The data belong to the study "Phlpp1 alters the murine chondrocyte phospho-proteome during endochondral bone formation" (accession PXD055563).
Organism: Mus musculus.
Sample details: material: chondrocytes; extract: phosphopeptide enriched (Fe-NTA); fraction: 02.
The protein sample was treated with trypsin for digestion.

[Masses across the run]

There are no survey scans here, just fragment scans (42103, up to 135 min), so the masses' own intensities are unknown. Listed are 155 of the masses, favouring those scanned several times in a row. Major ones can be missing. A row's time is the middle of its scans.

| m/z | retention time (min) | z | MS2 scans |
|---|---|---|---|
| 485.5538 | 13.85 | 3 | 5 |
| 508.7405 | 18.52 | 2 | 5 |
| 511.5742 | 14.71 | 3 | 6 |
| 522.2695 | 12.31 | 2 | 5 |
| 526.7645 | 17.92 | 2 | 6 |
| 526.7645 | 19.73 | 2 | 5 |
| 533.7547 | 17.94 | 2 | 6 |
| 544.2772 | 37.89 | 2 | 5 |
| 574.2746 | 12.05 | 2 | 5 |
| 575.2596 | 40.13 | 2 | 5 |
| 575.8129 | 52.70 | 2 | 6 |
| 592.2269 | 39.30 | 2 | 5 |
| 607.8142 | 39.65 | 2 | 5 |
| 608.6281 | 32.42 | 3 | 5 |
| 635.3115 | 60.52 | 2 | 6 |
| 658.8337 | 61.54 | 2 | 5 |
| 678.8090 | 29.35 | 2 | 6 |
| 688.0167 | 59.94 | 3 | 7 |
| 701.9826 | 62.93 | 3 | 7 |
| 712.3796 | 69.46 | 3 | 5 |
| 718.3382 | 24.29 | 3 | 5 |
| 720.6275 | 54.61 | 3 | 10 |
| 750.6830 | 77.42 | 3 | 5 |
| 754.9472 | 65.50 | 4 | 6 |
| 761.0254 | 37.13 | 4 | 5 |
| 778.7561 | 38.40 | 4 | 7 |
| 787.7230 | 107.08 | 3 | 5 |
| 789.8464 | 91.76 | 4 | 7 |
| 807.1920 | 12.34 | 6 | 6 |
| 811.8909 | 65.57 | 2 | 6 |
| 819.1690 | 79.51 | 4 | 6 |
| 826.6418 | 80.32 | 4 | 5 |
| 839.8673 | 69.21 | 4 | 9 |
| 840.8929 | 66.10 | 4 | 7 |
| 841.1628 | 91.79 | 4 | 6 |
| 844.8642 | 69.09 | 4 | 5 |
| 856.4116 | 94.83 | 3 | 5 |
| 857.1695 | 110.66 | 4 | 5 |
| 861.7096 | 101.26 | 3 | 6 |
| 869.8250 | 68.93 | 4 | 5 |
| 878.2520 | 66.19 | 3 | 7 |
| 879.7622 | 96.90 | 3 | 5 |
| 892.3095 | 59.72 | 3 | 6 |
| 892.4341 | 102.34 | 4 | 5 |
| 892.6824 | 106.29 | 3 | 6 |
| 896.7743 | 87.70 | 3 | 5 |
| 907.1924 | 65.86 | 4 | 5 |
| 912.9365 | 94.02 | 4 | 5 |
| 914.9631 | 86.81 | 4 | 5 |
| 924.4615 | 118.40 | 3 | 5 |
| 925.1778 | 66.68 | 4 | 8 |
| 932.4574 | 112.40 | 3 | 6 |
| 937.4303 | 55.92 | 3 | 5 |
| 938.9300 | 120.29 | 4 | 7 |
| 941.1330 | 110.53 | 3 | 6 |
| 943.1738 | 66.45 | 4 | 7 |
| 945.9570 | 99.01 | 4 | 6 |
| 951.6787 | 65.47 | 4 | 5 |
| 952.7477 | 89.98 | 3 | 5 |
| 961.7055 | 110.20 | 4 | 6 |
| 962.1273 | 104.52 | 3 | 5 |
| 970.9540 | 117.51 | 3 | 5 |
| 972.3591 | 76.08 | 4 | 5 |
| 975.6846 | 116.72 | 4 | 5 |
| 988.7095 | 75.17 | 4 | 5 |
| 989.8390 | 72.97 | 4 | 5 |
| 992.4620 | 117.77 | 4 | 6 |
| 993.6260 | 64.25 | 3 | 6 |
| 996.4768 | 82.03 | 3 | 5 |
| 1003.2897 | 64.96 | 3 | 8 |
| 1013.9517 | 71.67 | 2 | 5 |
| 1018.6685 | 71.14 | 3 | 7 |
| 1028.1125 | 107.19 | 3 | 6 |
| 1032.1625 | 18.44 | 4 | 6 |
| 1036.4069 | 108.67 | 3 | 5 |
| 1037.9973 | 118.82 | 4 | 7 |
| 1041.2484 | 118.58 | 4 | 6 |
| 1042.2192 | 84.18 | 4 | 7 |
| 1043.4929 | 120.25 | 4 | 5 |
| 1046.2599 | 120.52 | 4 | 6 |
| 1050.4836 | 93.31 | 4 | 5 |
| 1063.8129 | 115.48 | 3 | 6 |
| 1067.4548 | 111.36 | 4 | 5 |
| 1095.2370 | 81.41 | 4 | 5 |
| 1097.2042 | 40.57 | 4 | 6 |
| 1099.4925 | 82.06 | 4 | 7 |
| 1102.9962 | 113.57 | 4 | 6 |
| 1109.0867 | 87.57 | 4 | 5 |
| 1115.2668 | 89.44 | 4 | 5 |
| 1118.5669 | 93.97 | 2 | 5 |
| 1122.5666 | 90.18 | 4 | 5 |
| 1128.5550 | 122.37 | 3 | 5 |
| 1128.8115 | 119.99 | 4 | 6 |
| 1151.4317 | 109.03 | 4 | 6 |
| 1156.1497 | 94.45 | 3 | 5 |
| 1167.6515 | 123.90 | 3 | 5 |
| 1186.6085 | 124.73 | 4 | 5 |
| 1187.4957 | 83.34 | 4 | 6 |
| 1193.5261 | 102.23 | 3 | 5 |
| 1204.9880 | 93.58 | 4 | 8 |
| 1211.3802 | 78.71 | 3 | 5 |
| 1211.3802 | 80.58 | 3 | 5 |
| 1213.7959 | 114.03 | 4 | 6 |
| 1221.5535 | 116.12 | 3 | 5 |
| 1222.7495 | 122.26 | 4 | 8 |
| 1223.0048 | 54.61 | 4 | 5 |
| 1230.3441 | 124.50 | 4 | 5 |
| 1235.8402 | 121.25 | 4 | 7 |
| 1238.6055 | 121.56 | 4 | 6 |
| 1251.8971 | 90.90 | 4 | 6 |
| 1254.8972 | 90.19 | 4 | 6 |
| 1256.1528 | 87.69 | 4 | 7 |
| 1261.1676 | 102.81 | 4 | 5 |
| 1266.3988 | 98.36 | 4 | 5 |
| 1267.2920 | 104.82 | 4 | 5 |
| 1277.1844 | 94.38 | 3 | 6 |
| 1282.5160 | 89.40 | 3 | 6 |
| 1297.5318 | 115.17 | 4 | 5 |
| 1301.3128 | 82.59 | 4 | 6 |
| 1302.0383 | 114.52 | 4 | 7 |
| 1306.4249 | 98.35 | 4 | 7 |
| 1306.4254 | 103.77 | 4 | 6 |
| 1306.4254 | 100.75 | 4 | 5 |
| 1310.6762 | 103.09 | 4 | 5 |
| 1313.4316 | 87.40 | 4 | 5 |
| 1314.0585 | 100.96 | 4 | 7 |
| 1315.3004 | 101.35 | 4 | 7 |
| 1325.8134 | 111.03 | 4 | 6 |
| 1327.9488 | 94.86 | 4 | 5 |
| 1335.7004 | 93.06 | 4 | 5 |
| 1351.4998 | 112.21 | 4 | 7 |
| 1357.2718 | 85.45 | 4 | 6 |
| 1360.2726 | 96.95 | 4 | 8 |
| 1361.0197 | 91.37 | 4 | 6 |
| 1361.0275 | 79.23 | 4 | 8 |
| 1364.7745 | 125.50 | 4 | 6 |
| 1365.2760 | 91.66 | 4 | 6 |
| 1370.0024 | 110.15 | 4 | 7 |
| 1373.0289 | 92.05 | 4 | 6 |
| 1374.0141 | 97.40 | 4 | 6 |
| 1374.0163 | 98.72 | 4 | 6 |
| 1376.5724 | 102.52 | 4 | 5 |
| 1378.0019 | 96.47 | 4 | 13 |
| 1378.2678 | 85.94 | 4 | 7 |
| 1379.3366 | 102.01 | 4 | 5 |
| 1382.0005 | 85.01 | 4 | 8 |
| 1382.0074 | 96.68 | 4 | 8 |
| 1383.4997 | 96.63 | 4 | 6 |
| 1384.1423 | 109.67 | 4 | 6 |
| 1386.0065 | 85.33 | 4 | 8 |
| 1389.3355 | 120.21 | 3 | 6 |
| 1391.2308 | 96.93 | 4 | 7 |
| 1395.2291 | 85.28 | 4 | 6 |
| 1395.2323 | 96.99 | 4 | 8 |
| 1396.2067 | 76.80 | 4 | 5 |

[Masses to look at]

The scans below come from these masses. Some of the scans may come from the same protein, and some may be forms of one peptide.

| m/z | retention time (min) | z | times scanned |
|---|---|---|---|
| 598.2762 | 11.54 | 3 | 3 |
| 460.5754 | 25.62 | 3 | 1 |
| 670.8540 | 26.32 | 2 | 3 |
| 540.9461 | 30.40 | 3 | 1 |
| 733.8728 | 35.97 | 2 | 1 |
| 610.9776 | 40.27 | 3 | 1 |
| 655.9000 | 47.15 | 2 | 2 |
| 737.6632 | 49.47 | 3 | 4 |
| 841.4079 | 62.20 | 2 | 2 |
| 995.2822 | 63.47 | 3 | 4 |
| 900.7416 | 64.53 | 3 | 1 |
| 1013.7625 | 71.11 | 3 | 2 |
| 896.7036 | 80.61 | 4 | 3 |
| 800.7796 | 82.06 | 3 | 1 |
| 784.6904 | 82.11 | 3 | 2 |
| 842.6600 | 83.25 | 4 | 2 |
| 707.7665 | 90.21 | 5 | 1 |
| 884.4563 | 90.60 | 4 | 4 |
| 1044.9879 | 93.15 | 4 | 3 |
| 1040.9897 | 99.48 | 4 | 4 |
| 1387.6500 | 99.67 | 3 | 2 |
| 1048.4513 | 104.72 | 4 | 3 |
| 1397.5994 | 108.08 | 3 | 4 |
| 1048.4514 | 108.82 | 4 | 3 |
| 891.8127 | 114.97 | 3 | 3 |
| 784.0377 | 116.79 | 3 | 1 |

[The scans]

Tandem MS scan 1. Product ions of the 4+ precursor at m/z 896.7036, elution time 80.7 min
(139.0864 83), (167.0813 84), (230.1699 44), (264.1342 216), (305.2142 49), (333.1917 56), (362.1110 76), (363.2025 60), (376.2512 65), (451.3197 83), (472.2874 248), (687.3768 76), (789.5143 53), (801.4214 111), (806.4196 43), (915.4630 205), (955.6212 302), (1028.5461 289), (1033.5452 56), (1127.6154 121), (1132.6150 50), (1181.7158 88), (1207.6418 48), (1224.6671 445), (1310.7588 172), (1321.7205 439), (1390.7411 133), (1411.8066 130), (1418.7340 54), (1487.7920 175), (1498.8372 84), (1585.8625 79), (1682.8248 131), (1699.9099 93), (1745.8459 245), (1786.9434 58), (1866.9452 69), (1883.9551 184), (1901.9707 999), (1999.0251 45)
ID: [TMTpro]-AFK[TMTpro]PEETSSNSDPPS[Phospho]PPVLNNSQPLSR
Certainty: confident, 99%
Interpreted peaks: 472.2874: y4 | 687.3768: y6 | 801.4214: y7 | 915.4630: y8 | 1028.5461: y9 | 1127.6154: y10 | 1224.6671: y11 | 1321.7205: y12 | 1682.8248: y15 | 376.2512: b1 | 955.6212: b3 | 1181.7158: b5 | 1310.7588: b6 | 1411.8066: b7 | 1498.8372: b8 | 1585.8625: b9 | 1699.9099: b10 | 1786.9434: b11 | 1901.9707: b12 | 1999.0251: b13 | 1207.6418: y11-NH3 | 1390.7411: y13-H3PO4 | 1487.7920: y14-H3PO4 | 1883.9551: b12-H2O | 362.1110: internal PPS[Phospho] | 305.2142: intact tag

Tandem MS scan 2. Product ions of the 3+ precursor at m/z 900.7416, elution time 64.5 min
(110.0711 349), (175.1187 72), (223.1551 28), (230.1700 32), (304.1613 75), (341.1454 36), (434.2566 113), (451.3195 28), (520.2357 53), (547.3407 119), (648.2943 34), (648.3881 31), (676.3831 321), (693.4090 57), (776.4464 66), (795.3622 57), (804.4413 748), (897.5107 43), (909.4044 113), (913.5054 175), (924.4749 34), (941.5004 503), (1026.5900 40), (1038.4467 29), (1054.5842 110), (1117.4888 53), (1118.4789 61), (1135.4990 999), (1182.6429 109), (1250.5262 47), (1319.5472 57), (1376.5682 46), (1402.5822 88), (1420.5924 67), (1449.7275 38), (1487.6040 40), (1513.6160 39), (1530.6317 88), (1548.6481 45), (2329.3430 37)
ID: [TMTpro]-ELEQHIQTS[Phospho]DPENFQSEER
Certainty: probable, 90%
Other possibilities: [TMTpro]-ELEQHIQT[Phospho]SDPENFQSEER - unlikely, 10%
Interpreted peaks, taking the likeliest candidate: 175.1187: y1 | 304.1613: y2 | 520.2357: y4 | 648.2943: y5 | 795.3622: y6 | 909.4044: y7 | 1038.4467: y8 | 1135.4990: y9 | 1250.5262: y10 | 434.2566: b1 | 547.3407: b2 | 676.3831: b3 | 804.4413: b4 | 941.5004: b5 | 1054.5842: b6 | 1182.6429: b7 | 1117.4888: y9-H2O | 1118.4789: y9-NH3 | 1319.5472: y11-H3PO4 | 1420.5924: y12-H3PO4 | 1548.6481: y13-H3PO4 | 924.4749: b5-NH3 | 648.3881: a3 | 776.4464: a4 | 913.5054: a5 | 1026.5900: a6 | 341.1454: internal PEN | 110.0711: imm(H)

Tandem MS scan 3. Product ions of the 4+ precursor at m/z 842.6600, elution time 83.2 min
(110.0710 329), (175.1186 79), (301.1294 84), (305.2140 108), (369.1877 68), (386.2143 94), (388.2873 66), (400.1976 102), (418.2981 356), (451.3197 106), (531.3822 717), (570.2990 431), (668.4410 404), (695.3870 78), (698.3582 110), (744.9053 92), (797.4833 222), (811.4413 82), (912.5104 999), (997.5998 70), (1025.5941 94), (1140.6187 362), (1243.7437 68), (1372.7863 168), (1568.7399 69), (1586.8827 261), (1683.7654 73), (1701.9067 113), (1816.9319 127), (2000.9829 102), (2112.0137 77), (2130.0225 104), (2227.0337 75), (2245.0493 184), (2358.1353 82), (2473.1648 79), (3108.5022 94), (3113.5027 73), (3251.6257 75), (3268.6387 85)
ID: [TMTpro]-LLHEDLDES[Phospho]DDDVDEK[TMTpro]LQPSPNR
Certainty: confident, 99%
Interpreted peaks: 175.1186: y1 | 386.2143: y3 | 570.2990: y5 | 698.3582: y6 | 811.4413: y7 | 1243.7437: y8 | 1372.7863: y9 | 1586.8827: y11 | 1701.9067: y12 | 1816.9319: y13 | 418.2981: b1 | 531.3822: b2 | 668.4410: b3 | 797.4833: b4 | 912.5104: b5 | 1025.5941: b6 | 1140.6187: b7 | 369.1877: y3-NH3 | 2000.9829: y15-H3PO4 | 2130.0225: y16-H3PO4 | 2245.0493: y17-H3PO4 | 2358.1353: y18-H3PO4 | 2473.1648: y19-H3PO4 | 1568.7399: b11-H3PO4 | 1683.7654: b12-H3PO4 | 997.5998: a6 | 110.0710: imm(H) | 305.2140: intact tag

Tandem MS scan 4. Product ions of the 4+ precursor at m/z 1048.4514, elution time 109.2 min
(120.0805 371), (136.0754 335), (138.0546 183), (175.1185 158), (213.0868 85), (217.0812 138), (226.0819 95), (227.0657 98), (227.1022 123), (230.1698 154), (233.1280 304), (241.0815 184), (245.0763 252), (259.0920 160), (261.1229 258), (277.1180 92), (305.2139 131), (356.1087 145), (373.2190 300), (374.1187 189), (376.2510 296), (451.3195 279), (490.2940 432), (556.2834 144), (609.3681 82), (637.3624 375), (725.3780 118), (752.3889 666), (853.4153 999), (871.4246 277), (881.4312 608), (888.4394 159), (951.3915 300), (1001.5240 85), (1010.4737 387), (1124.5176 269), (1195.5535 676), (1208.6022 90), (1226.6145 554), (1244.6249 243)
ID: [TMTpro]-ANFDEENAYFEDEEEDSSNVDLPYIPAENS[Phospho]PTR
Certainty: probable, 90%
Interpreted peaks: 175.1185: y1 | 373.2190: y3 | 951.3915: y8 | 376.2510: b1 | 490.2940: b2 | 637.3624: b3 | 752.3889: b4 | 881.4312: b5 | 1010.4737: b6 | 1124.5176: b7 | 1195.5535: b8 | 556.2834: y5-H3PO4 | 853.4153: y8-H3PO4 | 1226.6145: y11-H3PO4 | 609.3681: a3 | 217.0812: internal DE-CO | 227.0657: internal DE-H2O | 233.1280: internal PY-CO | 241.0815: internal EE-H2O | 245.0763: internal DE | 259.0920: internal EE | 261.1229: internal PY | 277.1180: internal FE | 356.1087: internal DEE-H2O | 374.1187: internal DEE | 120.0805: imm(F) | 136.0754: imm(Y) | 305.2139: intact tag

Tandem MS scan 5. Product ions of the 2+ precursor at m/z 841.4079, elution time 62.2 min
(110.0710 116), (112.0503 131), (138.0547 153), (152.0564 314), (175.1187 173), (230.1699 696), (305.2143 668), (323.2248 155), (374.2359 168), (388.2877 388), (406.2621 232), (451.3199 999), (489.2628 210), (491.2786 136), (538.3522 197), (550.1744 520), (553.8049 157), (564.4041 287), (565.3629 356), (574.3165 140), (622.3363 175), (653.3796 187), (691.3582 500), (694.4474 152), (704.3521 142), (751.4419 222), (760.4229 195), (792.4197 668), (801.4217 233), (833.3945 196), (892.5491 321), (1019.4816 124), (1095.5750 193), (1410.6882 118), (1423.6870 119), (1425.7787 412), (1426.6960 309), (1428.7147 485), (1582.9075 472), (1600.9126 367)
ID: [TMTpro]-S[Phospho]DTNEWNK[TMTpro]
Certainty: confident, 99%
Interpreted peaks: 451.3199: y1 | 565.3629: y2 | 751.4419: y3 | 1095.5750: y6 | 489.2628: b2-H3PO4 | 704.3521: b4-H3PO4 | 833.3945: b5-H3PO4 | 1019.4816: b6-H3PO4 | 792.4197: precursor-H3PO4^2 | 305.2143: intact tag

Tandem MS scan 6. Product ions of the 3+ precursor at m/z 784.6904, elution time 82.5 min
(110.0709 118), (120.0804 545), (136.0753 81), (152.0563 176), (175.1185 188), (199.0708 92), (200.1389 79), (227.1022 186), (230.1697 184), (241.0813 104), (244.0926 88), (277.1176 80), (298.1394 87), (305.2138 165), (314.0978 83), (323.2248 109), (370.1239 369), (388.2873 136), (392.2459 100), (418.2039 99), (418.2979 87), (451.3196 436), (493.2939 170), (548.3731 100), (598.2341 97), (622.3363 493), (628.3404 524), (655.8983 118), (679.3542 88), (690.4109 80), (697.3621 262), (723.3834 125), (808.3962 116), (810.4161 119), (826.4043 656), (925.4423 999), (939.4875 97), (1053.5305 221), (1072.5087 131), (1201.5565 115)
ID: [TMTpro]-STETSDFENIES[Phospho]PLNER
Certainty: confident, 99%
Interpreted peaks: 175.1185: y1 | 418.2039: y3 | 628.3404: y5 | 392.2459: b1 | 493.2939: b2 | 622.3363: b3 | 723.3834: b4 | 810.4161: b5 | 925.4423: b6 | 1072.5087: b7 | 1201.5565: b8 | 697.3621: y6-H3PO4 | 826.4043: y7-H3PO4 | 939.4875: y8-H3PO4 | 1053.5305: y9-H3PO4 | 244.0926: internal EN | 277.1176: internal FE | 120.0804: imm(F) | 305.2138: intact tag

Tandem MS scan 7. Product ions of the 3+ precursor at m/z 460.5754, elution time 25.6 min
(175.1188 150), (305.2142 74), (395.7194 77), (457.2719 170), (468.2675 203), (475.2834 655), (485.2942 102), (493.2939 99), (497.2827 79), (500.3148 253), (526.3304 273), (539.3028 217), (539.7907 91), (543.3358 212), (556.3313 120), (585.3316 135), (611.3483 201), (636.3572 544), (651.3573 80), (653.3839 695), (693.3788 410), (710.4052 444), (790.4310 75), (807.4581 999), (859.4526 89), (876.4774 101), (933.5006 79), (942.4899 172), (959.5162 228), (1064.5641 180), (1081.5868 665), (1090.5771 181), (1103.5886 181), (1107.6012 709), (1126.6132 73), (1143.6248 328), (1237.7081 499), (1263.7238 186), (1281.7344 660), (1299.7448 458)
ID: [TMTpro]-TS[Phospho]PGPAGRPR
Certainty: likely, 75%
Other possibilities: [TMTpro]-T[Phospho]SPGPAGRPR - unlikely, 20%
Interpreted peaks, taking the likeliest candidate: 175.1188: y1 | 485.2942: y4 | 556.3313: y5 | 653.3839: y6 | 710.4052: y7 | 807.4581: y8 | 468.2675: y4-NH3 | 539.3028: y5-NH3 | 636.3572: y6-NH3 | 693.3788: y7-NH3 | 790.4310: y8-NH3 | 395.7194: y8-NH3^2 | 876.4774: y9-H3PO4 | 475.2834: b2-H3PO4 | 305.2142: intact tag

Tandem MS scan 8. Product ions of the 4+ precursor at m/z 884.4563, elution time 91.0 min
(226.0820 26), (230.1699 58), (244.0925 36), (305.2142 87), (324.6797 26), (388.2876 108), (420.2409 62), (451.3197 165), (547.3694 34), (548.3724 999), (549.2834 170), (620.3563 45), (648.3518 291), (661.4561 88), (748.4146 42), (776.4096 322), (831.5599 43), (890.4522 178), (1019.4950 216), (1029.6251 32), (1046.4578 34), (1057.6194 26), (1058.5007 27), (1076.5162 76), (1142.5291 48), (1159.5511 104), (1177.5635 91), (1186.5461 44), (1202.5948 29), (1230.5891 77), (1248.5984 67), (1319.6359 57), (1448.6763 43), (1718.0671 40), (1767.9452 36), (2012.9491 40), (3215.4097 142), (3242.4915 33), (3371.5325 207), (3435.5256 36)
ID: [TMTpro]-DEVQNEGTAAESDS[Phospho]PLK[TMTpro]EDGLLPK[TMTpro]
Certainty: likely, 75%
Other possibilities: [TMTpro]-DEVQNEGTAAES[Phospho]DSPLK[TMTpro]EDGLLPK[TMTpro] - unlikely, 25%
Interpreted peaks, taking the likeliest candidate: 451.3197: y1 | 548.3724: y2 | 661.4561: y3 | 831.5599: y5 | 1718.0671: y10 | 420.2409: b1 | 549.2834: b2 | 648.3518: b3 | 776.4096: b4 | 890.4522: b5 | 1019.4950: b6 | 1076.5162: b7 | 1177.5635: b8 | 1248.5984: b9 | 1319.6359: b10 | 1448.6763: b11 | 1230.5891: b17^2 | 1057.6194: y7-H2O | 1058.5007: b7-H2O | 1159.5511: b8-H2O | 620.3563: a3 | 748.4146: a4 | 226.0820: internal NE-H2O | 244.0925: internal NE | 305.2142: intact tag

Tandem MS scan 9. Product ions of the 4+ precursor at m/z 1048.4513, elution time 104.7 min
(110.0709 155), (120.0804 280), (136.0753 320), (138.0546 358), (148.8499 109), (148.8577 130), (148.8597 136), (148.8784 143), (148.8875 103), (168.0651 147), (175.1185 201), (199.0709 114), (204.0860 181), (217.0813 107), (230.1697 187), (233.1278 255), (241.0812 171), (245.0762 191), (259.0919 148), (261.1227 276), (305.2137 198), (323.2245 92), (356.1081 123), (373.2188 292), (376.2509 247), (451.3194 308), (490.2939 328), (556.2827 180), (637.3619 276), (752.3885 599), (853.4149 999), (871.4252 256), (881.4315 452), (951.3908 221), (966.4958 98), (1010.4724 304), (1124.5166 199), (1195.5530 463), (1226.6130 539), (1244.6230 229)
The same precursor as scan 4, but 4 min earlier. Recurring here: scan 4's b4, b5, b6, b7, b8, y1, y3 and y8.
ID: [TMTpro]-ANFDEENAYFEDEEEDSSNVDLPYIPAENS[Phospho]PTR
Certainty: probable, 90%
Interpreted peaks: 175.1185: y1 | 373.2188: y3 | 951.3908: y8 | 376.2509: b1 | 490.2939: b2 | 637.3619: b3 | 752.3885: b4 | 881.4315: b5 | 1010.4724: b6 | 1124.5166: b7 | 1195.5530: b8 | 556.2827: y5-H3PO4 | 853.4149: y8-H3PO4 | 966.4958: y9-H3PO4 | 1226.6130: y11-H3PO4 | 217.0813: internal DE-CO | 233.1278: internal PY-CO | 241.0812: internal EE-H2O | 245.0762: internal DE | 259.0919: internal EE | 261.1227: internal PY | 120.0804: imm(F) | 136.0753: imm(Y) | 305.2137: intact tag

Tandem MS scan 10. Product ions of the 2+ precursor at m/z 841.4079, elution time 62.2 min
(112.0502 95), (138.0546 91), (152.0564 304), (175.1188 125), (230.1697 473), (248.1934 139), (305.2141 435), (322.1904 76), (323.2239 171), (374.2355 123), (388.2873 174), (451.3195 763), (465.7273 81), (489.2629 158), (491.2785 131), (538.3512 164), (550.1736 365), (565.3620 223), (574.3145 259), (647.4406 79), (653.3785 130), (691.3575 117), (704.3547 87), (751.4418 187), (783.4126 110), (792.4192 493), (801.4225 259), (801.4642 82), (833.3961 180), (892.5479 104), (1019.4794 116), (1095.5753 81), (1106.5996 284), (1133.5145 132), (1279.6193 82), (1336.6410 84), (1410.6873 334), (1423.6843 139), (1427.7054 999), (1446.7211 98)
The same precursor as scan 5 and at about the same time. The peaks in common include that scan's y1, y2, y3 and y6.
ID: [TMTpro]-S[Phospho]DTNEWNK[TMTpro]
Certainty: confident, 99%
Interpreted peaks: 451.3195: y1 | 565.3620: y2 | 751.4418: y3 | 1095.5753: y6 | 489.2629: b2-H3PO4 | 704.3547: b4-H3PO4 | 833.3961: b5-H3PO4 | 1019.4794: b6-H3PO4 | 1133.5145: b7-H3PO4 | 792.4192: precursor-H3PO4^2 | 305.2141: intact tag

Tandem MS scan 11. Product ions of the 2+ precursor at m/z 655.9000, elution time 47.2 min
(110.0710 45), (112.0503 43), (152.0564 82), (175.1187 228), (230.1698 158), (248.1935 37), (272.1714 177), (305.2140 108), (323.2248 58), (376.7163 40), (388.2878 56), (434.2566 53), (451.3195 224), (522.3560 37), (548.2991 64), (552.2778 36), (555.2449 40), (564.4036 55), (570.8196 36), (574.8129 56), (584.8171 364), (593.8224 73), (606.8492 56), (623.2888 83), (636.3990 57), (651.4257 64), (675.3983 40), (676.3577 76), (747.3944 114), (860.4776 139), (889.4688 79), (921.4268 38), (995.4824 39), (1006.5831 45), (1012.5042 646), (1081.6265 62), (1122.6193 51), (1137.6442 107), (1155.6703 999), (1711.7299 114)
ID: [TMTpro]-GGEQAIK[TMTpro]
Certainty: possible, 45%
Interpreted peaks: 451.3195: y1 | 564.4036: y2 | 548.2991: b3 | 676.3577: b4 | 747.3944: b5 | 860.4776: b6 | 305.2140: intact tag

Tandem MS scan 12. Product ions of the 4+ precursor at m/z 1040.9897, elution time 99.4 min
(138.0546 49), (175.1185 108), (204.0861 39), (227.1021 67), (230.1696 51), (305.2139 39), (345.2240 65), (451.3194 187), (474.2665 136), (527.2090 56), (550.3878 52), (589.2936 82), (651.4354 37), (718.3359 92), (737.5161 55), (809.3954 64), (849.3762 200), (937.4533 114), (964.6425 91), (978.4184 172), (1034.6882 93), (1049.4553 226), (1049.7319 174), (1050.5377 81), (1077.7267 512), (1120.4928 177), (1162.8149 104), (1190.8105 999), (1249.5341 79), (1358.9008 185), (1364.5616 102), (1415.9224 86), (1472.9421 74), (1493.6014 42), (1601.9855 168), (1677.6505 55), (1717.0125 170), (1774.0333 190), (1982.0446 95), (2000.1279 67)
ID: [TMTpro]-K[TMTpro]LGGLLPAGGEN[Deamidated]GPEATDVS[Phospho]DEDEAAEMEDEAVR
Certainty: probable, 90%
Interpreted peaks: 175.1185: y1 | 345.2240: y3 | 474.2665: y4 | 589.2936: y5 | 718.3359: y6 | 849.3762: y7 | 978.4184: y8 | 1049.4553: y9 | 1120.4928: y10 | 1249.5341: y11 | 1364.5616: y12 | 1493.6014: y13 | 737.5161: b1 | 964.6425: b4 | 1077.7267: b5 | 1190.8105: b6 | 1358.9008: b8 | 1415.9224: b9 | 1472.9421: b10 | 1601.9855: b11 | 1717.0125: b12 | 1774.0333: b13 | 2000.1279: b15 | 1677.6505: y15-H3PO4 | 1049.7319: a5 | 1162.8149: a6 | 227.1021: internal PE | 527.2090: internal PAGGEN[Deamidated] | 305.2139: intact tag

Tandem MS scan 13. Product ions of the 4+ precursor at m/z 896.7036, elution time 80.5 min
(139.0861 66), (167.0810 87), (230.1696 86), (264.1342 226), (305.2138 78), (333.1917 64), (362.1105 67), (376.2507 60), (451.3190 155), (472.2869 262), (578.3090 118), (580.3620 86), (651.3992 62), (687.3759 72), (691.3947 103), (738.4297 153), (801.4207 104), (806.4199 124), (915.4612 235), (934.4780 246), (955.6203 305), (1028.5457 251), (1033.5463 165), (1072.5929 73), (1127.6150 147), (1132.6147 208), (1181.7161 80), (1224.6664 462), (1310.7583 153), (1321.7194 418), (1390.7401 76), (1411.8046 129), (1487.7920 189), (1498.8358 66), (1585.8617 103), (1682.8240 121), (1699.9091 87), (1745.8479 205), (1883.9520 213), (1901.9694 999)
Same precursor as scan 1 and at about the same time. Shared peaks include scan 1's y6, y7, y8, y9, y10, y11, y12 and y15.
ID: [TMTpro]-AFK[TMTpro]PEETSSNSDPPS[Phospho]PPVLNNSQPLSR
Certainty: confident, 99%
Interpreted peaks: 472.2869: y4 | 687.3759: y6 | 801.4207: y7 | 915.4612: y8 | 1028.5457: y9 | 1127.6150: y10 | 1224.6664: y11 | 1321.7194: y12 | 1682.8240: y15 | 376.2507: b1 | 955.6203: b3 | 1181.7161: b5 | 1310.7583: b6 | 1411.8046: b7 | 1498.8358: b8 | 1585.8617: b9 | 1699.9091: b10 | 1901.9694: b12 | 1390.7401: y13-H3PO4 | 1487.7920: y14-H3PO4 | 1883.9520: b12-H2O | 362.1105: internal PPS[Phospho] | 305.2138: intact tag

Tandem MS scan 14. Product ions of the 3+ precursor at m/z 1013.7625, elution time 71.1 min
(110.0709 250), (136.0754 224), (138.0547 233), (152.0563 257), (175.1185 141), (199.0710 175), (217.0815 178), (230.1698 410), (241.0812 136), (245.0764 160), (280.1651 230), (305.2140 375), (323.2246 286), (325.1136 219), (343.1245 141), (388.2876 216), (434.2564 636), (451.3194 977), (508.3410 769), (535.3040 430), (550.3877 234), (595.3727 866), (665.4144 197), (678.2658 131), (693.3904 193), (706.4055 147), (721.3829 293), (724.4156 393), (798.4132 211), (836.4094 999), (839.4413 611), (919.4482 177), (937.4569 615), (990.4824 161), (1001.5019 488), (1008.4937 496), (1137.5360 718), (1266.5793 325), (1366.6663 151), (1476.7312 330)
ID: [TMTpro]-ETWDTAEEDSGTDS[Phospho]EYDESGK[TMTpro]
Certainty: possible, 45%
Other possibilities: [TMTpro]-ETWDTAEEDS[Phospho]GTDSEYDESGK[TMTpro] - unlikely, 30%; [TMTpro]-ETWDTAEEDSGT[Phospho]DSEYDESGK[TMTpro] - unlikely, 20%
Interpreted peaks, taking the likeliest candidate: 451.3194: y1 | 508.3410: y2 | 595.3727: y3 | 724.4156: y4 | 839.4413: y5 | 434.2564: b1 | 535.3040: b2 | 721.3829: b3 | 836.4094: b4 | 937.4569: b5 | 1008.4937: b6 | 1137.5360: b7 | 1266.5793: b8 | 706.4055: y4-H2O | 919.4482: b5-H2O | 990.4824: b6-H2O | 693.3904: a3 | 199.0710: internal DT-H2O | 217.0815: internal DT | 245.0764: internal ED | 136.0754: imm(Y) | 305.2140: intact tag

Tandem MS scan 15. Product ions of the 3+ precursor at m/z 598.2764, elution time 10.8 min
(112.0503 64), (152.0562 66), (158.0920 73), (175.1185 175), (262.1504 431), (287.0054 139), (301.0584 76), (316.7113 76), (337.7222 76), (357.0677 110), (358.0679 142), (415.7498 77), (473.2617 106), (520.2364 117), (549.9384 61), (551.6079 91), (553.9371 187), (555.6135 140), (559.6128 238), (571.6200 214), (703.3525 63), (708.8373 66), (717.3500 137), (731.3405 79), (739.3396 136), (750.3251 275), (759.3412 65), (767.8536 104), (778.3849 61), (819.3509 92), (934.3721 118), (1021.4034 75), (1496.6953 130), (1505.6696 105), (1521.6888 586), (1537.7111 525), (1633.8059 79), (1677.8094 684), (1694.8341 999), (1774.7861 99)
ID: [TMTpro]-GRRSS[Phospho]DTEEESR
Certainty: likely, 65%
Other possibilities: [TMTpro]-GRRS[Phospho]SDTEEESR - unlikely, 30%
Interpreted peaks, taking the likeliest candidate: 175.1185: y1 | 262.1504: y2 | 520.2364: y4 | 750.3251: y6 | 337.7222: b3^2 | 158.0920: y1-NH3 | 934.3721: y8-H3PO4 | 1021.4034: y9-H3PO4 | 415.7498: b5-H3PO4^2 | 473.2617: b6-H3PO4^2 | 717.3500: b10-H3PO4^2

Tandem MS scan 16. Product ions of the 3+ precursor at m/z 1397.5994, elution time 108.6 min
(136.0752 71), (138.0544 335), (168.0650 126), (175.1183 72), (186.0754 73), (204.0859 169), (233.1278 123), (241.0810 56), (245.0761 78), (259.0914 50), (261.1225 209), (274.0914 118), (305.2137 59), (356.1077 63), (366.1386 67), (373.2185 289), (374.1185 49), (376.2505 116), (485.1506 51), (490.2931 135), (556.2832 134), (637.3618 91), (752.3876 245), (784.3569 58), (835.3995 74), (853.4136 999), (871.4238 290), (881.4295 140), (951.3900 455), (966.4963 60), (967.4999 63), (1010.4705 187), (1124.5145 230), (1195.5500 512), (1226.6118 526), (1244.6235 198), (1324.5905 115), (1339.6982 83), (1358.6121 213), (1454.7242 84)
The same neutral mass as scan 4, in a different charge state. The peaks in common include scan 4's b4, b5, b6, b7, b8, y1, y3 and y8.
ID: [TMTpro]-ANFDEENAYFEDEEEDSSNVDLPYIPAENS[Phospho]PTR
Certainty: confident, 99%
Interpreted peaks: 175.1183: y1 | 373.2185: y3 | 951.3900: y8 | 1324.5905: y11 | 376.2505: b1 | 490.2931: b2 | 637.3618: b3 | 752.3876: b4 | 881.4295: b5 | 1010.4705: b6 | 1124.5145: b7 | 1195.5500: b8 | 1358.6121: b9 | 556.2832: y5-H3PO4 | 853.4136: y8-H3PO4 | 966.4963: y9-H3PO4 | 1226.6118: y11-H3PO4 | 1339.6982: y12-H3PO4 | 1454.7242: y13-H3PO4 | 233.1278: internal PY-CO | 241.0810: internal EE-H2O | 245.0761: internal DE | 259.0914: internal EE | 261.1225: internal PY | 356.1077: internal DEE-H2O | 374.1185: internal DEE | 136.0752: imm(Y) | 305.2137: intact tag | 967.4999: y9-H3PO4 isotope

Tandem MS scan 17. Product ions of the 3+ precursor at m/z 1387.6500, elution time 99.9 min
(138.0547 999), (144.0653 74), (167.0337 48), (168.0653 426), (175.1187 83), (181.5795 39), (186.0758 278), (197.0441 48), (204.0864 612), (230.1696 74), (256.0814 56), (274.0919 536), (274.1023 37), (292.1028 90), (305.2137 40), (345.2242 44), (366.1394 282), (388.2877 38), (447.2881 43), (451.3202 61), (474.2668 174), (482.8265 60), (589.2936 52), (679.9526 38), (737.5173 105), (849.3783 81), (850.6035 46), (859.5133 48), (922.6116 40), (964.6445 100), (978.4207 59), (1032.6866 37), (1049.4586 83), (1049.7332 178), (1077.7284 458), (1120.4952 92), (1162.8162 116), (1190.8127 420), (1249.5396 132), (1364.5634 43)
Same neutral mass as scan 12, at another charge and at about the same time. A modification may sit on another residue here, which would move the fragments between the two sites. Recurring here: that scan's y4, y5, y7, y8, y9, y10, y11 and y12.
ID: [TMTpro]-K[TMTpro]LGGLLPAGGEN[Deamidated]GPEAT[Phospho]DVSDEDEAAEMEDEAVR
Certainty: probable, 85%
Interpreted peaks: 175.1187: y1 | 345.2242: y3 | 474.2668: y4 | 589.2936: y5 | 849.3783: y7 | 978.4207: y8 | 1049.4586: y9 | 1120.4952: y10 | 1249.5396: y11 | 1364.5634: y12 | 737.5173: b1 | 850.6035: b2 | 964.6445: b4 | 482.8265: b4^2 | 1077.7284: b5 | 1190.8127: b6 | 679.9526: b8^2 | 1049.7332: a5 | 1162.8162: a6 | 305.2137: intact tag

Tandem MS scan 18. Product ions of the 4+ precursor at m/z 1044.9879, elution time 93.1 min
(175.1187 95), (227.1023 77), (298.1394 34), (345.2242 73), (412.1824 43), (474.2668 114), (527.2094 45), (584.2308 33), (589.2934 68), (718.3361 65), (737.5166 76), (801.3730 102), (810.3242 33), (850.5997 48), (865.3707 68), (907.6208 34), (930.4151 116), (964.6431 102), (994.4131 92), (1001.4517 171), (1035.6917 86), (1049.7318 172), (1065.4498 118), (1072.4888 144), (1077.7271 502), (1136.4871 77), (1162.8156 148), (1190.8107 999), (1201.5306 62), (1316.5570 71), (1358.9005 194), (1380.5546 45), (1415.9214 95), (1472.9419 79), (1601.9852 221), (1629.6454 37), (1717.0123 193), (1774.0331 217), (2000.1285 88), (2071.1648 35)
Compared with scan 12, the neutral mass is about 15.99 Da heavier. Recurring here: that scan's b12, b13, b15, y1, y3, y4, y5 and y6. Moved by the same mass: scan 12's y7 to 865.3707, y8 to 994.4131, y9 to 1065.4498, y10 to 1136.4871, y12 to 1380.5546.
ID: [TMTpro]-K[TMTpro]LGGLLPAGGEN[Deamidated]GPEAT[Phospho]DVSDEDEAAEM[Oxidation]EDEAVR
Certainty: probable, 90%
Interpreted peaks: 175.1187: y1 | 345.2242: y3 | 474.2668: y4 | 589.2934: y5 | 718.3361: y6 | 865.3707: y7 | 994.4131: y8 | 1065.4498: y9 | 1136.4871: y10 | 1380.5546: y12 | 737.5166: b1 | 850.5997: b2 | 907.6208: b3 | 964.6431: b4 | 1077.7271: b5 | 1190.8107: b6 | 1358.9005: b8 | 1415.9214: b9 | 1472.9419: b10 | 1601.9852: b11 | 1717.0123: b12 | 1774.0331: b13 | 2000.1285: b15 | 2071.1648: b16 | 801.3730: y7-CH4SO | 930.4151: y8-CH4SO | 1001.4517: y9-CH4SO | 1072.4888: y10-CH4SO | 1201.5306: y11-CH4SO | 1316.5570: y12-CH4SO | 1049.7318: a5 | 1162.8156: a6 | 227.1023: internal PE | 298.1394: internal PEA | 412.1824: internal PAGGE | 527.2094: internal PAGGEN[Deamidated]

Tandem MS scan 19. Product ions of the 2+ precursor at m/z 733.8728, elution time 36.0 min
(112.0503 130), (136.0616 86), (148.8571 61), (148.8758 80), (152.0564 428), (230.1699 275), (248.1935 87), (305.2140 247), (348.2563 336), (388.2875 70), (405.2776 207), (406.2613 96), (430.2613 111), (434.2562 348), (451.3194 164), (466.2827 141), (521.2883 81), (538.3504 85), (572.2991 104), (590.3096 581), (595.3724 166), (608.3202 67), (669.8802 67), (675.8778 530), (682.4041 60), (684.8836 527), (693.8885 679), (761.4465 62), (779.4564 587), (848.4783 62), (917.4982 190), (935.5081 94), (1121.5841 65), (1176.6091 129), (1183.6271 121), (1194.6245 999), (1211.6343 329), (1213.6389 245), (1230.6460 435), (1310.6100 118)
ID: [TMTpro]-ESS[Phospho]PSGSK[TMTpro]
Certainty: confident, 99%
Interpreted peaks: 451.3194: y1 | 538.3504: y2 | 595.3724: y3 | 682.4041: y4 | 779.4564: y5 | 434.2562: b1 | 521.2883: b2 | 761.4465: y5-H2O | 848.4783: y6-H3PO4 | 935.5081: y7-H3PO4 | 590.3096: b3-H3PO4 | 406.2613: a1 | 684.8836: precursor-H3PO4^2 | 305.2140: intact tag

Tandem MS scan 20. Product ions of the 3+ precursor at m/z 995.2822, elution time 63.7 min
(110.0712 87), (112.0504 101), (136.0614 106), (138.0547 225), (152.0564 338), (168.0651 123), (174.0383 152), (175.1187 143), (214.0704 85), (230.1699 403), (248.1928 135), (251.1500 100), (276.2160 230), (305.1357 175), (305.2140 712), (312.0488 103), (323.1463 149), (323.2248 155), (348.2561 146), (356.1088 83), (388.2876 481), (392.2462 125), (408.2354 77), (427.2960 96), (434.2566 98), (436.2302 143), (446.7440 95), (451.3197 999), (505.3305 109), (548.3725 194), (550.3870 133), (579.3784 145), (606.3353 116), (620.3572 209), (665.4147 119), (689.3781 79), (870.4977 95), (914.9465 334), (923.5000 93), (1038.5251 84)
ID: not identified

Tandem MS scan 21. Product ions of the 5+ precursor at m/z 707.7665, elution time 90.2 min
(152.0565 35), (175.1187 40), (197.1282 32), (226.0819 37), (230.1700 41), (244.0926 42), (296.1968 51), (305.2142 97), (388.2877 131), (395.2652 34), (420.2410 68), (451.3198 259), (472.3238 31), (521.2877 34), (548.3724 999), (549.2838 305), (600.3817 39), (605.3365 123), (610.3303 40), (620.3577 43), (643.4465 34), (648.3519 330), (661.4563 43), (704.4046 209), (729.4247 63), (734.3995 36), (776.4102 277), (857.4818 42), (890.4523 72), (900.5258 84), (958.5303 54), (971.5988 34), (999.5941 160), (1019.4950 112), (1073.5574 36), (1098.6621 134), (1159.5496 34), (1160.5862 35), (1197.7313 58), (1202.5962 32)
ID: [TMTpro]-DEVQNEGTAAESDS[Phospho]PLK[TMTpro]EDGLLPK[TMTpro]
Certainty: possible, 60%
Other possibilities: [TMTpro]-DEVQNEGTAAES[Phospho]DSPLK[TMTpro]EDGLLPK[TMTpro] - unlikely, 15%; [TMTpro]-DEVQNEGT[Phospho]AAESDSPLK[TMTpro]EDGLLPK[TMTpro] - unlikely, 10%
Interpreted peaks, taking the likeliest candidate: 451.3198: y1 | 548.3724: y2 | 661.4563: y3 | 420.2410: b1 | 549.2838: b2 | 648.3519: b3 | 776.4102: b4 | 890.4523: b5 | 1019.4950: b6 | 643.4465: y3-H2O | 1159.5496: b8-H2O | 521.2877: a2 | 620.3577: a3 | 226.0819: internal NE-H2O | 244.0926: internal NE | 734.3995: internal K[TMTpro]EDG | 305.2142: intact tag

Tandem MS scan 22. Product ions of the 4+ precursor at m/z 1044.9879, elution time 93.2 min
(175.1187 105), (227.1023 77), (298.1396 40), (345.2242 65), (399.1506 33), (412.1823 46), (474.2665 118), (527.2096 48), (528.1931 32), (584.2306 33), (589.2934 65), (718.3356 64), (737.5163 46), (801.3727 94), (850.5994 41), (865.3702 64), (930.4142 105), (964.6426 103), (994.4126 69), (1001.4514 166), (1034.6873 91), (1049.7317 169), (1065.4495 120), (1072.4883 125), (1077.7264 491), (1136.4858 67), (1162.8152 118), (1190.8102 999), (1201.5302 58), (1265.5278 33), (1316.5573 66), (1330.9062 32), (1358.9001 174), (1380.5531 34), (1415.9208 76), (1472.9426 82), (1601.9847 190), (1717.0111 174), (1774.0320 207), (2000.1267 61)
Same precursor as scan 18 and at about the same time. A modification may sit on another residue here, which would move the fragments between the two sites. The peaks in common include that scan's y4, y5, y6, y7, y8, y9, y10 and y12.
ID: [TMTpro]-K[TMTpro]LGGLLPAGGEN[Deamidated]GPEATDVS[Phospho]DEDEAAEM[Oxidation]EDEAVR
Certainty: probable, 90%
Interpreted peaks: 175.1187: y1 | 345.2242: y3 | 474.2665: y4 | 589.2934: y5 | 718.3356: y6 | 865.3702: y7 | 994.4126: y8 | 1065.4495: y9 | 1136.4858: y10 | 1265.5278: y11 | 1380.5531: y12 | 737.5163: b1 | 850.5994: b2 | 964.6426: b4 | 1077.7264: b5 | 1190.8102: b6 | 1358.9001: b8 | 1415.9208: b9 | 1472.9426: b10 | 1601.9847: b11 | 1717.0111: b12 | 1774.0320: b13 | 2000.1267: b15 | 801.3727: y7-CH4SO | 930.4142: y8-CH4SO | 1001.4514: y9-CH4SO | 1072.4883: y10-CH4SO | 1201.5302: y11-CH4SO | 1316.5573: y12-CH4SO | 1049.7317: a5 | 1162.8152: a6 | 1330.9062: a8 | 227.1023: internal PE | 298.1396: internal PEA | 399.1506: internal EN[Deamidated]GP | 412.1823: internal PAGGE | 527.2096: internal PAGGEN[Deamidated]

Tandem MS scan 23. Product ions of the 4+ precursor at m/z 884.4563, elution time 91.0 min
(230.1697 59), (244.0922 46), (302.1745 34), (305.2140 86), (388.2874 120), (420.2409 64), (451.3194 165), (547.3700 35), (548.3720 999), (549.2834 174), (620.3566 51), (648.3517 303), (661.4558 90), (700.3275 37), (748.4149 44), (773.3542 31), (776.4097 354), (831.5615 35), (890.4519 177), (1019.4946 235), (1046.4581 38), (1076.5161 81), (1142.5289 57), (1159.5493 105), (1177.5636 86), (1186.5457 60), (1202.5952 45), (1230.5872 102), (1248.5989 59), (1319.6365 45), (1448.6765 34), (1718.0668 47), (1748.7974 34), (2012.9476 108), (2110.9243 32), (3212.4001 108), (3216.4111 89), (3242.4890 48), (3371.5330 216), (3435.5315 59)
ID: [TMTpro]-DEVQNEGTAAESDS[Phospho]PLK[TMTpro]EDGLLPK[TMTpro]
Certainty: likely, 75%
Other possibilities: [TMTpro]-DEVQNEGTAAES[Phospho]DSPLK[TMTpro]EDGLLPK[TMTpro] - unlikely, 25%
Interpreted peaks, taking the likeliest candidate: 451.3194: y1 | 548.3720: y2 | 661.4558: y3 | 831.5615: y5 | 1718.0668: y10 | 420.2409: b1 | 549.2834: b2 | 648.3517: b3 | 776.4097: b4 | 890.4519: b5 | 1019.4946: b6 | 1076.5161: b7 | 1177.5636: b8 | 1248.5989: b9 | 1319.6365: b10 | 1448.6765: b11 | 1230.5872: b17^2 | 1159.5493: b8-H2O | 620.3566: a3 | 748.4149: a4 | 244.0922: internal NE | 305.2140: intact tag

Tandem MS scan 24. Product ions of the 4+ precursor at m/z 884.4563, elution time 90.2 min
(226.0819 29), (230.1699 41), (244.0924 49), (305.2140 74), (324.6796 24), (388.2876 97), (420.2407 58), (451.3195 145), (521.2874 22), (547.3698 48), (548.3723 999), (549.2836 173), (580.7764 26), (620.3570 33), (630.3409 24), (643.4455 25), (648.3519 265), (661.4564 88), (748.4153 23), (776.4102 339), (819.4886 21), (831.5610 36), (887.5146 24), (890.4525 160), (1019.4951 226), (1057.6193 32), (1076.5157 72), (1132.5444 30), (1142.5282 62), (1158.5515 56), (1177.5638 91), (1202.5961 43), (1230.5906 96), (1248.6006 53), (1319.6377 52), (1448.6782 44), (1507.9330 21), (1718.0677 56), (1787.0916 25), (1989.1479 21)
ID: [TMTpro]-DEVQNEGTAAESDS[Phospho]PLK[TMTpro]EDGLLPK[TMTpro]
Certainty: probable, 85%
Other possibilities: [TMTpro]-DEVQNEGTAAES[Phospho]DSPLK[TMTpro]EDGLLPK[TMTpro] - unlikely, 10%
Interpreted peaks, taking the likeliest candidate: 451.3195: y1 | 548.3723: y2 | 661.4564: y3 | 831.5610: y5 | 1507.9330: y8 | 1718.0677: y10 | 420.2407: b1 | 549.2836: b2 | 648.3519: b3 | 776.4102: b4 | 890.4525: b5 | 1019.4951: b6 | 1076.5157: b7 | 1177.5638: b8 | 1248.6006: b9 | 1319.6377: b10 | 1448.6782: b11 | 1230.5906: b17^2 | 643.4455: y3-H2O | 1057.6193: y7-H2O | 1787.0916: y11-H3PO4 | 1989.1479: y13-H3PO4 | 630.3409: b3-H2O | 521.2874: a2 | 620.3570: a3 | 748.4153: a4 | 226.0819: internal NE-H2O | 244.0924: internal NE | 887.5146: internal PLK[TMTpro]ED | 305.2140: intact tag

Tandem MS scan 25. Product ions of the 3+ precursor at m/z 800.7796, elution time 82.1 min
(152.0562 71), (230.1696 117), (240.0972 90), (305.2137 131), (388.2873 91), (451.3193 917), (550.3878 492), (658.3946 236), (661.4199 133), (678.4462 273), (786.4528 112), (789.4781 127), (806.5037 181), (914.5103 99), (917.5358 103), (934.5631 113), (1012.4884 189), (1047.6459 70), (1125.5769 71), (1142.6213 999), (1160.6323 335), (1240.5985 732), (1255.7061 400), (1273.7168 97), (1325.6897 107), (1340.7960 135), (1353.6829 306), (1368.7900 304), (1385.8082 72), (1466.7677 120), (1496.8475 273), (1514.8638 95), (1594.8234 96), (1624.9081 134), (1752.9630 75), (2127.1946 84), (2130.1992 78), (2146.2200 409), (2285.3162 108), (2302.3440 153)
ID: [TMTpro]-RQS[Phospho]QQLDLLQQQVK[TMTpro]
Certainty: confident, 99%
Interpreted peaks: 451.3193: y1 | 550.3878: y2 | 678.4462: y3 | 806.5037: y4 | 934.5631: y5 | 1047.6459: y6 | 1012.4884: b5 | 1125.5769: b6 | 1240.5985: b7 | 1353.6829: b8 | 1466.7677: b9 | 1594.8234: b10 | 661.4199: y3-NH3 | 789.4781: y4-NH3 | 917.5358: y5-NH3 | 658.3946: b3-H3PO4 | 786.4528: b4-H3PO4 | 914.5103: b5-H3PO4 | 1142.6213: b7-H3PO4 | 1255.7061: b8-H3PO4 | 1368.7900: b9-H3PO4 | 1496.8475: b10-H3PO4 | 1624.9081: b11-H3PO4 | 1752.9630: b12-H3PO4 | 1325.6897: a8 | 305.2137: intact tag

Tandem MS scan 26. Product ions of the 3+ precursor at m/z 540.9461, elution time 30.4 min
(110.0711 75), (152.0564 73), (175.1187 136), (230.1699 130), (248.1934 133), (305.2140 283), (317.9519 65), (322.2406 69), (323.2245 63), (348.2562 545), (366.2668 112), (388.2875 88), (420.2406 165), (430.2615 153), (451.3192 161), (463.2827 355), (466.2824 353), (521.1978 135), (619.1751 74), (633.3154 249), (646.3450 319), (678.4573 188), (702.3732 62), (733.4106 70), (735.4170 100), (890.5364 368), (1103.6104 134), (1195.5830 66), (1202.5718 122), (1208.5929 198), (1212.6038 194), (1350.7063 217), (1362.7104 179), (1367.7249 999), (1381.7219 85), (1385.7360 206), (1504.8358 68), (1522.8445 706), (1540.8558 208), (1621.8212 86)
ID: [TMTpro]-DSGS[Phospho]PDK[TMTpro]AR
Certainty: probable, 85%
Other possibilities: [TMTpro]-DS[Phospho]GSPDK[TMTpro]AR - unlikely, 15%
Interpreted peaks, taking the likeliest candidate: 175.1187: y1 | 678.4573: y3 | 890.5364: y5 | 420.2406: b1 | 1103.6104: y8-H3PO4 | 633.3154: b4-H3PO4 | 305.2140: intact tag

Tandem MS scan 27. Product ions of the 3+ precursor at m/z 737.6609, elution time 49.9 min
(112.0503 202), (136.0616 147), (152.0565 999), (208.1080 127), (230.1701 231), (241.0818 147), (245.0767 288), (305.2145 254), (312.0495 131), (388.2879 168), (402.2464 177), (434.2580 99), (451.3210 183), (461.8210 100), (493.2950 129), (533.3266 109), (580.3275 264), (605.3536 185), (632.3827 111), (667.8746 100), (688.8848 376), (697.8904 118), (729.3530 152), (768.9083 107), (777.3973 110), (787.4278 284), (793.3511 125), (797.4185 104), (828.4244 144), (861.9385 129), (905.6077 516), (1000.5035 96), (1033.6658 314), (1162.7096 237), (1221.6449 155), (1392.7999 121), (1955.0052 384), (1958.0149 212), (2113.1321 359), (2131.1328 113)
ID: [TMTpro]-TSSSS[Phospho]PANSDVEM[Oxidation]DGIGR with an M+1 precursor
Certainty: unlikely, 30%
Other possibilities: [TMTpro]-TSSS[Phospho]SPANSDVEM[Oxidation]DGIGR with an M+1 precursor - unlikely, 15%
Interpreted peaks, taking the likeliest candidate: 402.2464: y4 | 793.3511: y7 | 493.2950: b2 | 580.3275: b3 | 729.3530: y7-CH4SO | 828.4244: y8-CH4SO | 305.2145: intact tag

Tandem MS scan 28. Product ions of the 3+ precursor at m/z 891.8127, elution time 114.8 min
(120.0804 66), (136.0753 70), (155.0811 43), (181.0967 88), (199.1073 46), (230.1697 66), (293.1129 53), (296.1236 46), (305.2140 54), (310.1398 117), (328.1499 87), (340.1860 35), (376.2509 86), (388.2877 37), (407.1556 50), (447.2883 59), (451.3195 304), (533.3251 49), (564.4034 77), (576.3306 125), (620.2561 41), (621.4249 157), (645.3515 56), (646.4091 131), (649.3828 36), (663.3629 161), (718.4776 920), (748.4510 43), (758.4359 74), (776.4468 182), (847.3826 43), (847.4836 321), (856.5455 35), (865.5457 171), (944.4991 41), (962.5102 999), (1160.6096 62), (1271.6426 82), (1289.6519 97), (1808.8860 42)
ID: [TMTpro]-AAESLADPTEYENLFPGLK[TMTpro]
Certainty: confident, 99%
Interpreted peaks: 451.3195: y1 | 564.4034: y2 | 621.4249: y3 | 718.4776: y4 | 865.5457: y5 | 376.2509: b1 | 447.2883: b2 | 576.3306: b3 | 663.3629: b4 | 776.4468: b5 | 847.4836: b6 | 962.5102: b7 | 1160.6096: b9 | 1289.6519: b10 | 1808.8860: b14 | 645.3515: b4-H2O | 758.4359: b5-H2O | 944.4991: b7-H2O | 1271.6426: b10-H2O | 748.4510: a5 | 155.0811: internal PG | 181.0967: internal PT-H2O | 199.1073: internal PT | 293.1129: internal EY | 310.1398: internal PTE-H2O | 328.1499: internal PTE | 407.1556: internal YEN | 620.2561: internal PTEYE | 120.0804: imm(F) | 136.0753: imm(Y) | 305.2140: intact tag

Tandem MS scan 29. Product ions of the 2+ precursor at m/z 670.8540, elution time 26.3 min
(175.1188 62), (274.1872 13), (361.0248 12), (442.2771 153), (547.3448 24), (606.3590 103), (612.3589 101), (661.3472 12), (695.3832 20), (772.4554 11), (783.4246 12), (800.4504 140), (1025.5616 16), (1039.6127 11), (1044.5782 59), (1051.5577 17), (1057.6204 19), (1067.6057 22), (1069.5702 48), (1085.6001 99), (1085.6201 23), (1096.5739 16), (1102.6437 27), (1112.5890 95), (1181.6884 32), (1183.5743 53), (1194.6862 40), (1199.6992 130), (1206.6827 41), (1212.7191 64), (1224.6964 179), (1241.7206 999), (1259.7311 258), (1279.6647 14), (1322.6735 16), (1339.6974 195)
ID: [TMTpro]-SRPSS[Phospho]PAVR
Certainty: likely, 70%
Other possibilities: [TMTpro]-S[Phospho]RPSSPAVR - unlikely, 10%; [TMTpro]-SRPS[Phospho]SPAVR - unlikely, 5%
Interpreted peaks, taking the likeliest candidate: 175.1188: y1 | 274.1872: y2 | 442.2771: y4 | 695.3832: y7-H3PO4

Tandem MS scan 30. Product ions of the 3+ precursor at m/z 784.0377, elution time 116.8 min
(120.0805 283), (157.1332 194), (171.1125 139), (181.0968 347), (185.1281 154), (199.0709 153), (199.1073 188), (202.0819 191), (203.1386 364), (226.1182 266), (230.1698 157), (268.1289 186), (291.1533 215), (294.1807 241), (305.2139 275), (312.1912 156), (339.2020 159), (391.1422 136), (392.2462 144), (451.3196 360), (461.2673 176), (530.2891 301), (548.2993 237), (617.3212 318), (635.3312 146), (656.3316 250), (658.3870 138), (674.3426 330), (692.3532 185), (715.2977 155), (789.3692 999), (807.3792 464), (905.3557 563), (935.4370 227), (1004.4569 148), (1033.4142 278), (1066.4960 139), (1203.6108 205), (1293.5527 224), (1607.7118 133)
ID: [TMTpro]-SS[Phospho]SSGDQSSDSLNSPTLLAL
Certainty: likely, 65%
Other possibilities: [TMTpro]-SSS[Phospho]SGDQSSDSLNSPTLLAL - unlikely, 15%; [TMTpro]-SSSS[Phospho]GDQSSDSLNSPTLLAL - unlikely, 5%
Interpreted peaks, taking the likeliest candidate: 203.1386: y2 | 392.2462: b1 | 905.3557: b6 | 1033.4142: b7 | 185.1281: y2-H2O | 461.2673: b2-H3PO4 | 548.2993: b3-H3PO4 | 635.3312: b4-H3PO4 | 715.2977: b4-H2O | 692.3532: b5-H3PO4 | 807.3792: b6-H3PO4 | 935.4370: b7-H3PO4 | 294.1807: internal PTL-H2O | 312.1912: internal PTL | 305.2139: intact tag

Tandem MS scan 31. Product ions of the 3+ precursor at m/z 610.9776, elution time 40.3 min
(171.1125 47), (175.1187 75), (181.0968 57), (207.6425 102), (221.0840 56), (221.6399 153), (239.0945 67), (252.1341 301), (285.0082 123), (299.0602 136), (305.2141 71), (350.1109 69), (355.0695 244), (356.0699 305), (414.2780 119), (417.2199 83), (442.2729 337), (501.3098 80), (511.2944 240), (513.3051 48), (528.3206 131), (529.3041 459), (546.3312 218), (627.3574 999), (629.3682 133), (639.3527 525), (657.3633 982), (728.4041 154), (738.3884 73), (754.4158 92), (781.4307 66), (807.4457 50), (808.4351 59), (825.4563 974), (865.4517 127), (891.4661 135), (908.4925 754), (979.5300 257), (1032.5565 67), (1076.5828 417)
ID: [TMTpro]-HSQPAT[Phospho]PTPLQNR
Certainty: confident, 99%
Interpreted peaks: 175.1187: y1 | 417.2199: y3 | 627.3574: y5 | 728.4041: y6 | 442.2729: b1 | 221.6399: b1^2 | 529.3041: b2 | 657.3633: b3 | 754.4158: b4 | 825.4563: b5 | 979.5300: y9-H3PO4 | 1076.5828: y10-H3PO4 | 511.2944: b2-H2O | 639.3527: b3-H2O | 807.4457: b5-H2O | 908.4925: b6-H3PO4 | 414.2780: a1 | 501.3098: a2 | 629.3682: a3 | 350.1109: internal PAT[Phospho] | 305.2141: intact tag

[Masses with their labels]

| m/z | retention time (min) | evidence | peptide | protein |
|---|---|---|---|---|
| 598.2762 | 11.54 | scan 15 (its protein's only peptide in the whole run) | [TMTpro]-GRRSS[Phospho]DTEEESR (site uncertain) | Rsrc1 (rests on one peptide) |
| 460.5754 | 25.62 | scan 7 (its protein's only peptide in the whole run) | [TMTpro]-TS[Phospho]PGPAGRPR (site uncertain) | Noc2l (rests on one peptide) |
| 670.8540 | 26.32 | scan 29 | [TMTpro]-SRPSS[Phospho]PAVR (site uncertain) | Zranb2 |
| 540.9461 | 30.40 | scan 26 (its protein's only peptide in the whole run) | [TMTpro]-DSGS[Phospho]PDK[TMTpro]AR (site uncertain) | Wnk2 (rests on one peptide) |
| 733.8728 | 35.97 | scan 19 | [TMTpro]-ESS[Phospho]PSGSK[TMTpro] | Chchd3 |
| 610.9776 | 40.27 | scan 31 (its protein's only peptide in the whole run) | [TMTpro]-HSQPAT[Phospho]PTPLQNR | Pdlim7 (rests on one peptide) |
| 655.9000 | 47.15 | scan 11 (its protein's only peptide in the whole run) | [TMTpro]-GGEQAIK[TMTpro] (only a guess) | Dnaja1 (or a close relative), if the peptide is right (rests on one peptide) |
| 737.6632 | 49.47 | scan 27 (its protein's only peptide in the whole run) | [TMTpro]-TSSSS[Phospho]PANSDVEM[Oxidation]DGIGR with an M+1 precursor (only a guess) | Zfc3h1, if the peptide is right (rests on one peptide) |
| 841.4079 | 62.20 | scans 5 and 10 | [TMTpro]-S[Phospho]DTNEWNK[TMTpro] | Rai14 |
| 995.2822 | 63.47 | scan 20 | unassigned | - |
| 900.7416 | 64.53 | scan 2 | [TMTpro]-ELEQHIQTS[Phospho]DPENFQSEER (site uncertain) | Usp47 |
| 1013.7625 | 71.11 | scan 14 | [TMTpro]-ETWDTAEEDSGTDS[Phospho]EYDESGK[TMTpro] (site uncertain) | Usp47 |
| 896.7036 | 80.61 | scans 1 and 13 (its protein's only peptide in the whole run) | [TMTpro]-AFK[TMTpro]PEETSSNSDPPS[Phospho]PPVLNNSQPLSR | Zfc3h1 (rests on one peptide) |
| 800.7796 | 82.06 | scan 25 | [TMTpro]-RQS[Phospho]QQLDLLQQQVK[TMTpro] | Rai14 |
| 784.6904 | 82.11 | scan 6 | [TMTpro]-STETSDFENIES[Phospho]PLNER | Usp47 |
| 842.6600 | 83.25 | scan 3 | [TMTpro]-LLHEDLDES[Phospho]DDDVDEK[TMTpro]LQPSPNR | Asap2 |
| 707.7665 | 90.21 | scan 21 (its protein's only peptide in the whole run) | [TMTpro]-DEVQNEGTAAESDS[Phospho]PLK[TMTpro]EDGLLPK[TMTpro] (site uncertain) | Ccar2 (rests on one peptide) |
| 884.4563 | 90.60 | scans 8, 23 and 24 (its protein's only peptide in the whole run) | [TMTpro]-DEVQNEGTAAESDS[Phospho]PLK[TMTpro]EDGLLPK[TMTpro] (site uncertain) | Ccar2 (rests on one peptide) |
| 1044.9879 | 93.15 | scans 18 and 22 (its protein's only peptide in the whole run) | [TMTpro]-K[TMTpro]LGGLLPAGGEN[Deamidated]GPEAT[Phospho]DVSDEDEAAEM[Oxidation]EDEAVR | Plcd1 (rests on one peptide) |
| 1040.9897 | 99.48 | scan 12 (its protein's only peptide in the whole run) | [TMTpro]-K[TMTpro]LGGLLPAGGEN[Deamidated]GPEATDVS[Phospho]DEDEAAEMEDEAVR | Plcd1 (rests on one peptide) |
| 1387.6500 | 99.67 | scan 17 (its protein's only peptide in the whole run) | [TMTpro]-K[TMTpro]LGGLLPAGGEN[Deamidated]GPEAT[Phospho]DVSDEDEAAEMEDEAVR | Plcd1 (rests on one peptide) |
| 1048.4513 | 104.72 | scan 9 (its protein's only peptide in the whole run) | [TMTpro]-ANFDEENAYFEDEEEDSSNVDLPYIPAENS[Phospho]PTR | Ddx42 (rests on one peptide) |
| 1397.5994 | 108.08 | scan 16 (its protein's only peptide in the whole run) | [TMTpro]-ANFDEENAYFEDEEEDSSNVDLPYIPAENS[Phospho]PTR | Ddx42 (rests on one peptide) |
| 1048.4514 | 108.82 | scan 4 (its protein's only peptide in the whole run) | [TMTpro]-ANFDEENAYFEDEEEDSSNVDLPYIPAENS[Phospho]PTR | Ddx42 (rests on one peptide) |
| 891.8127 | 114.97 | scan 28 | [TMTpro]-AAESLADPTEYENLFPGLK[TMTpro] | Copb2 |
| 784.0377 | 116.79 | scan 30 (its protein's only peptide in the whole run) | [TMTpro]-SS[Phospho]SSGDQSSDSLNSPTLLAL (site uncertain) | Fosl2 (rests on one peptide) |

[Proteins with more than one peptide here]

- Scans 2, 6 and 14: 3 peptides of Ubiquitin carboxyl-terminal hydrolase 47 (Usp47, Q8BY87). These scans cover residues 900-916, 926-944 and 1005-1025 of its 1376 residues.
- Scans 5, 10 and 25: 2 peptides of Ankycorbin (Rai14, Q9EP71). These scans cover residues 11-18 and 912-925 of its 979 residues.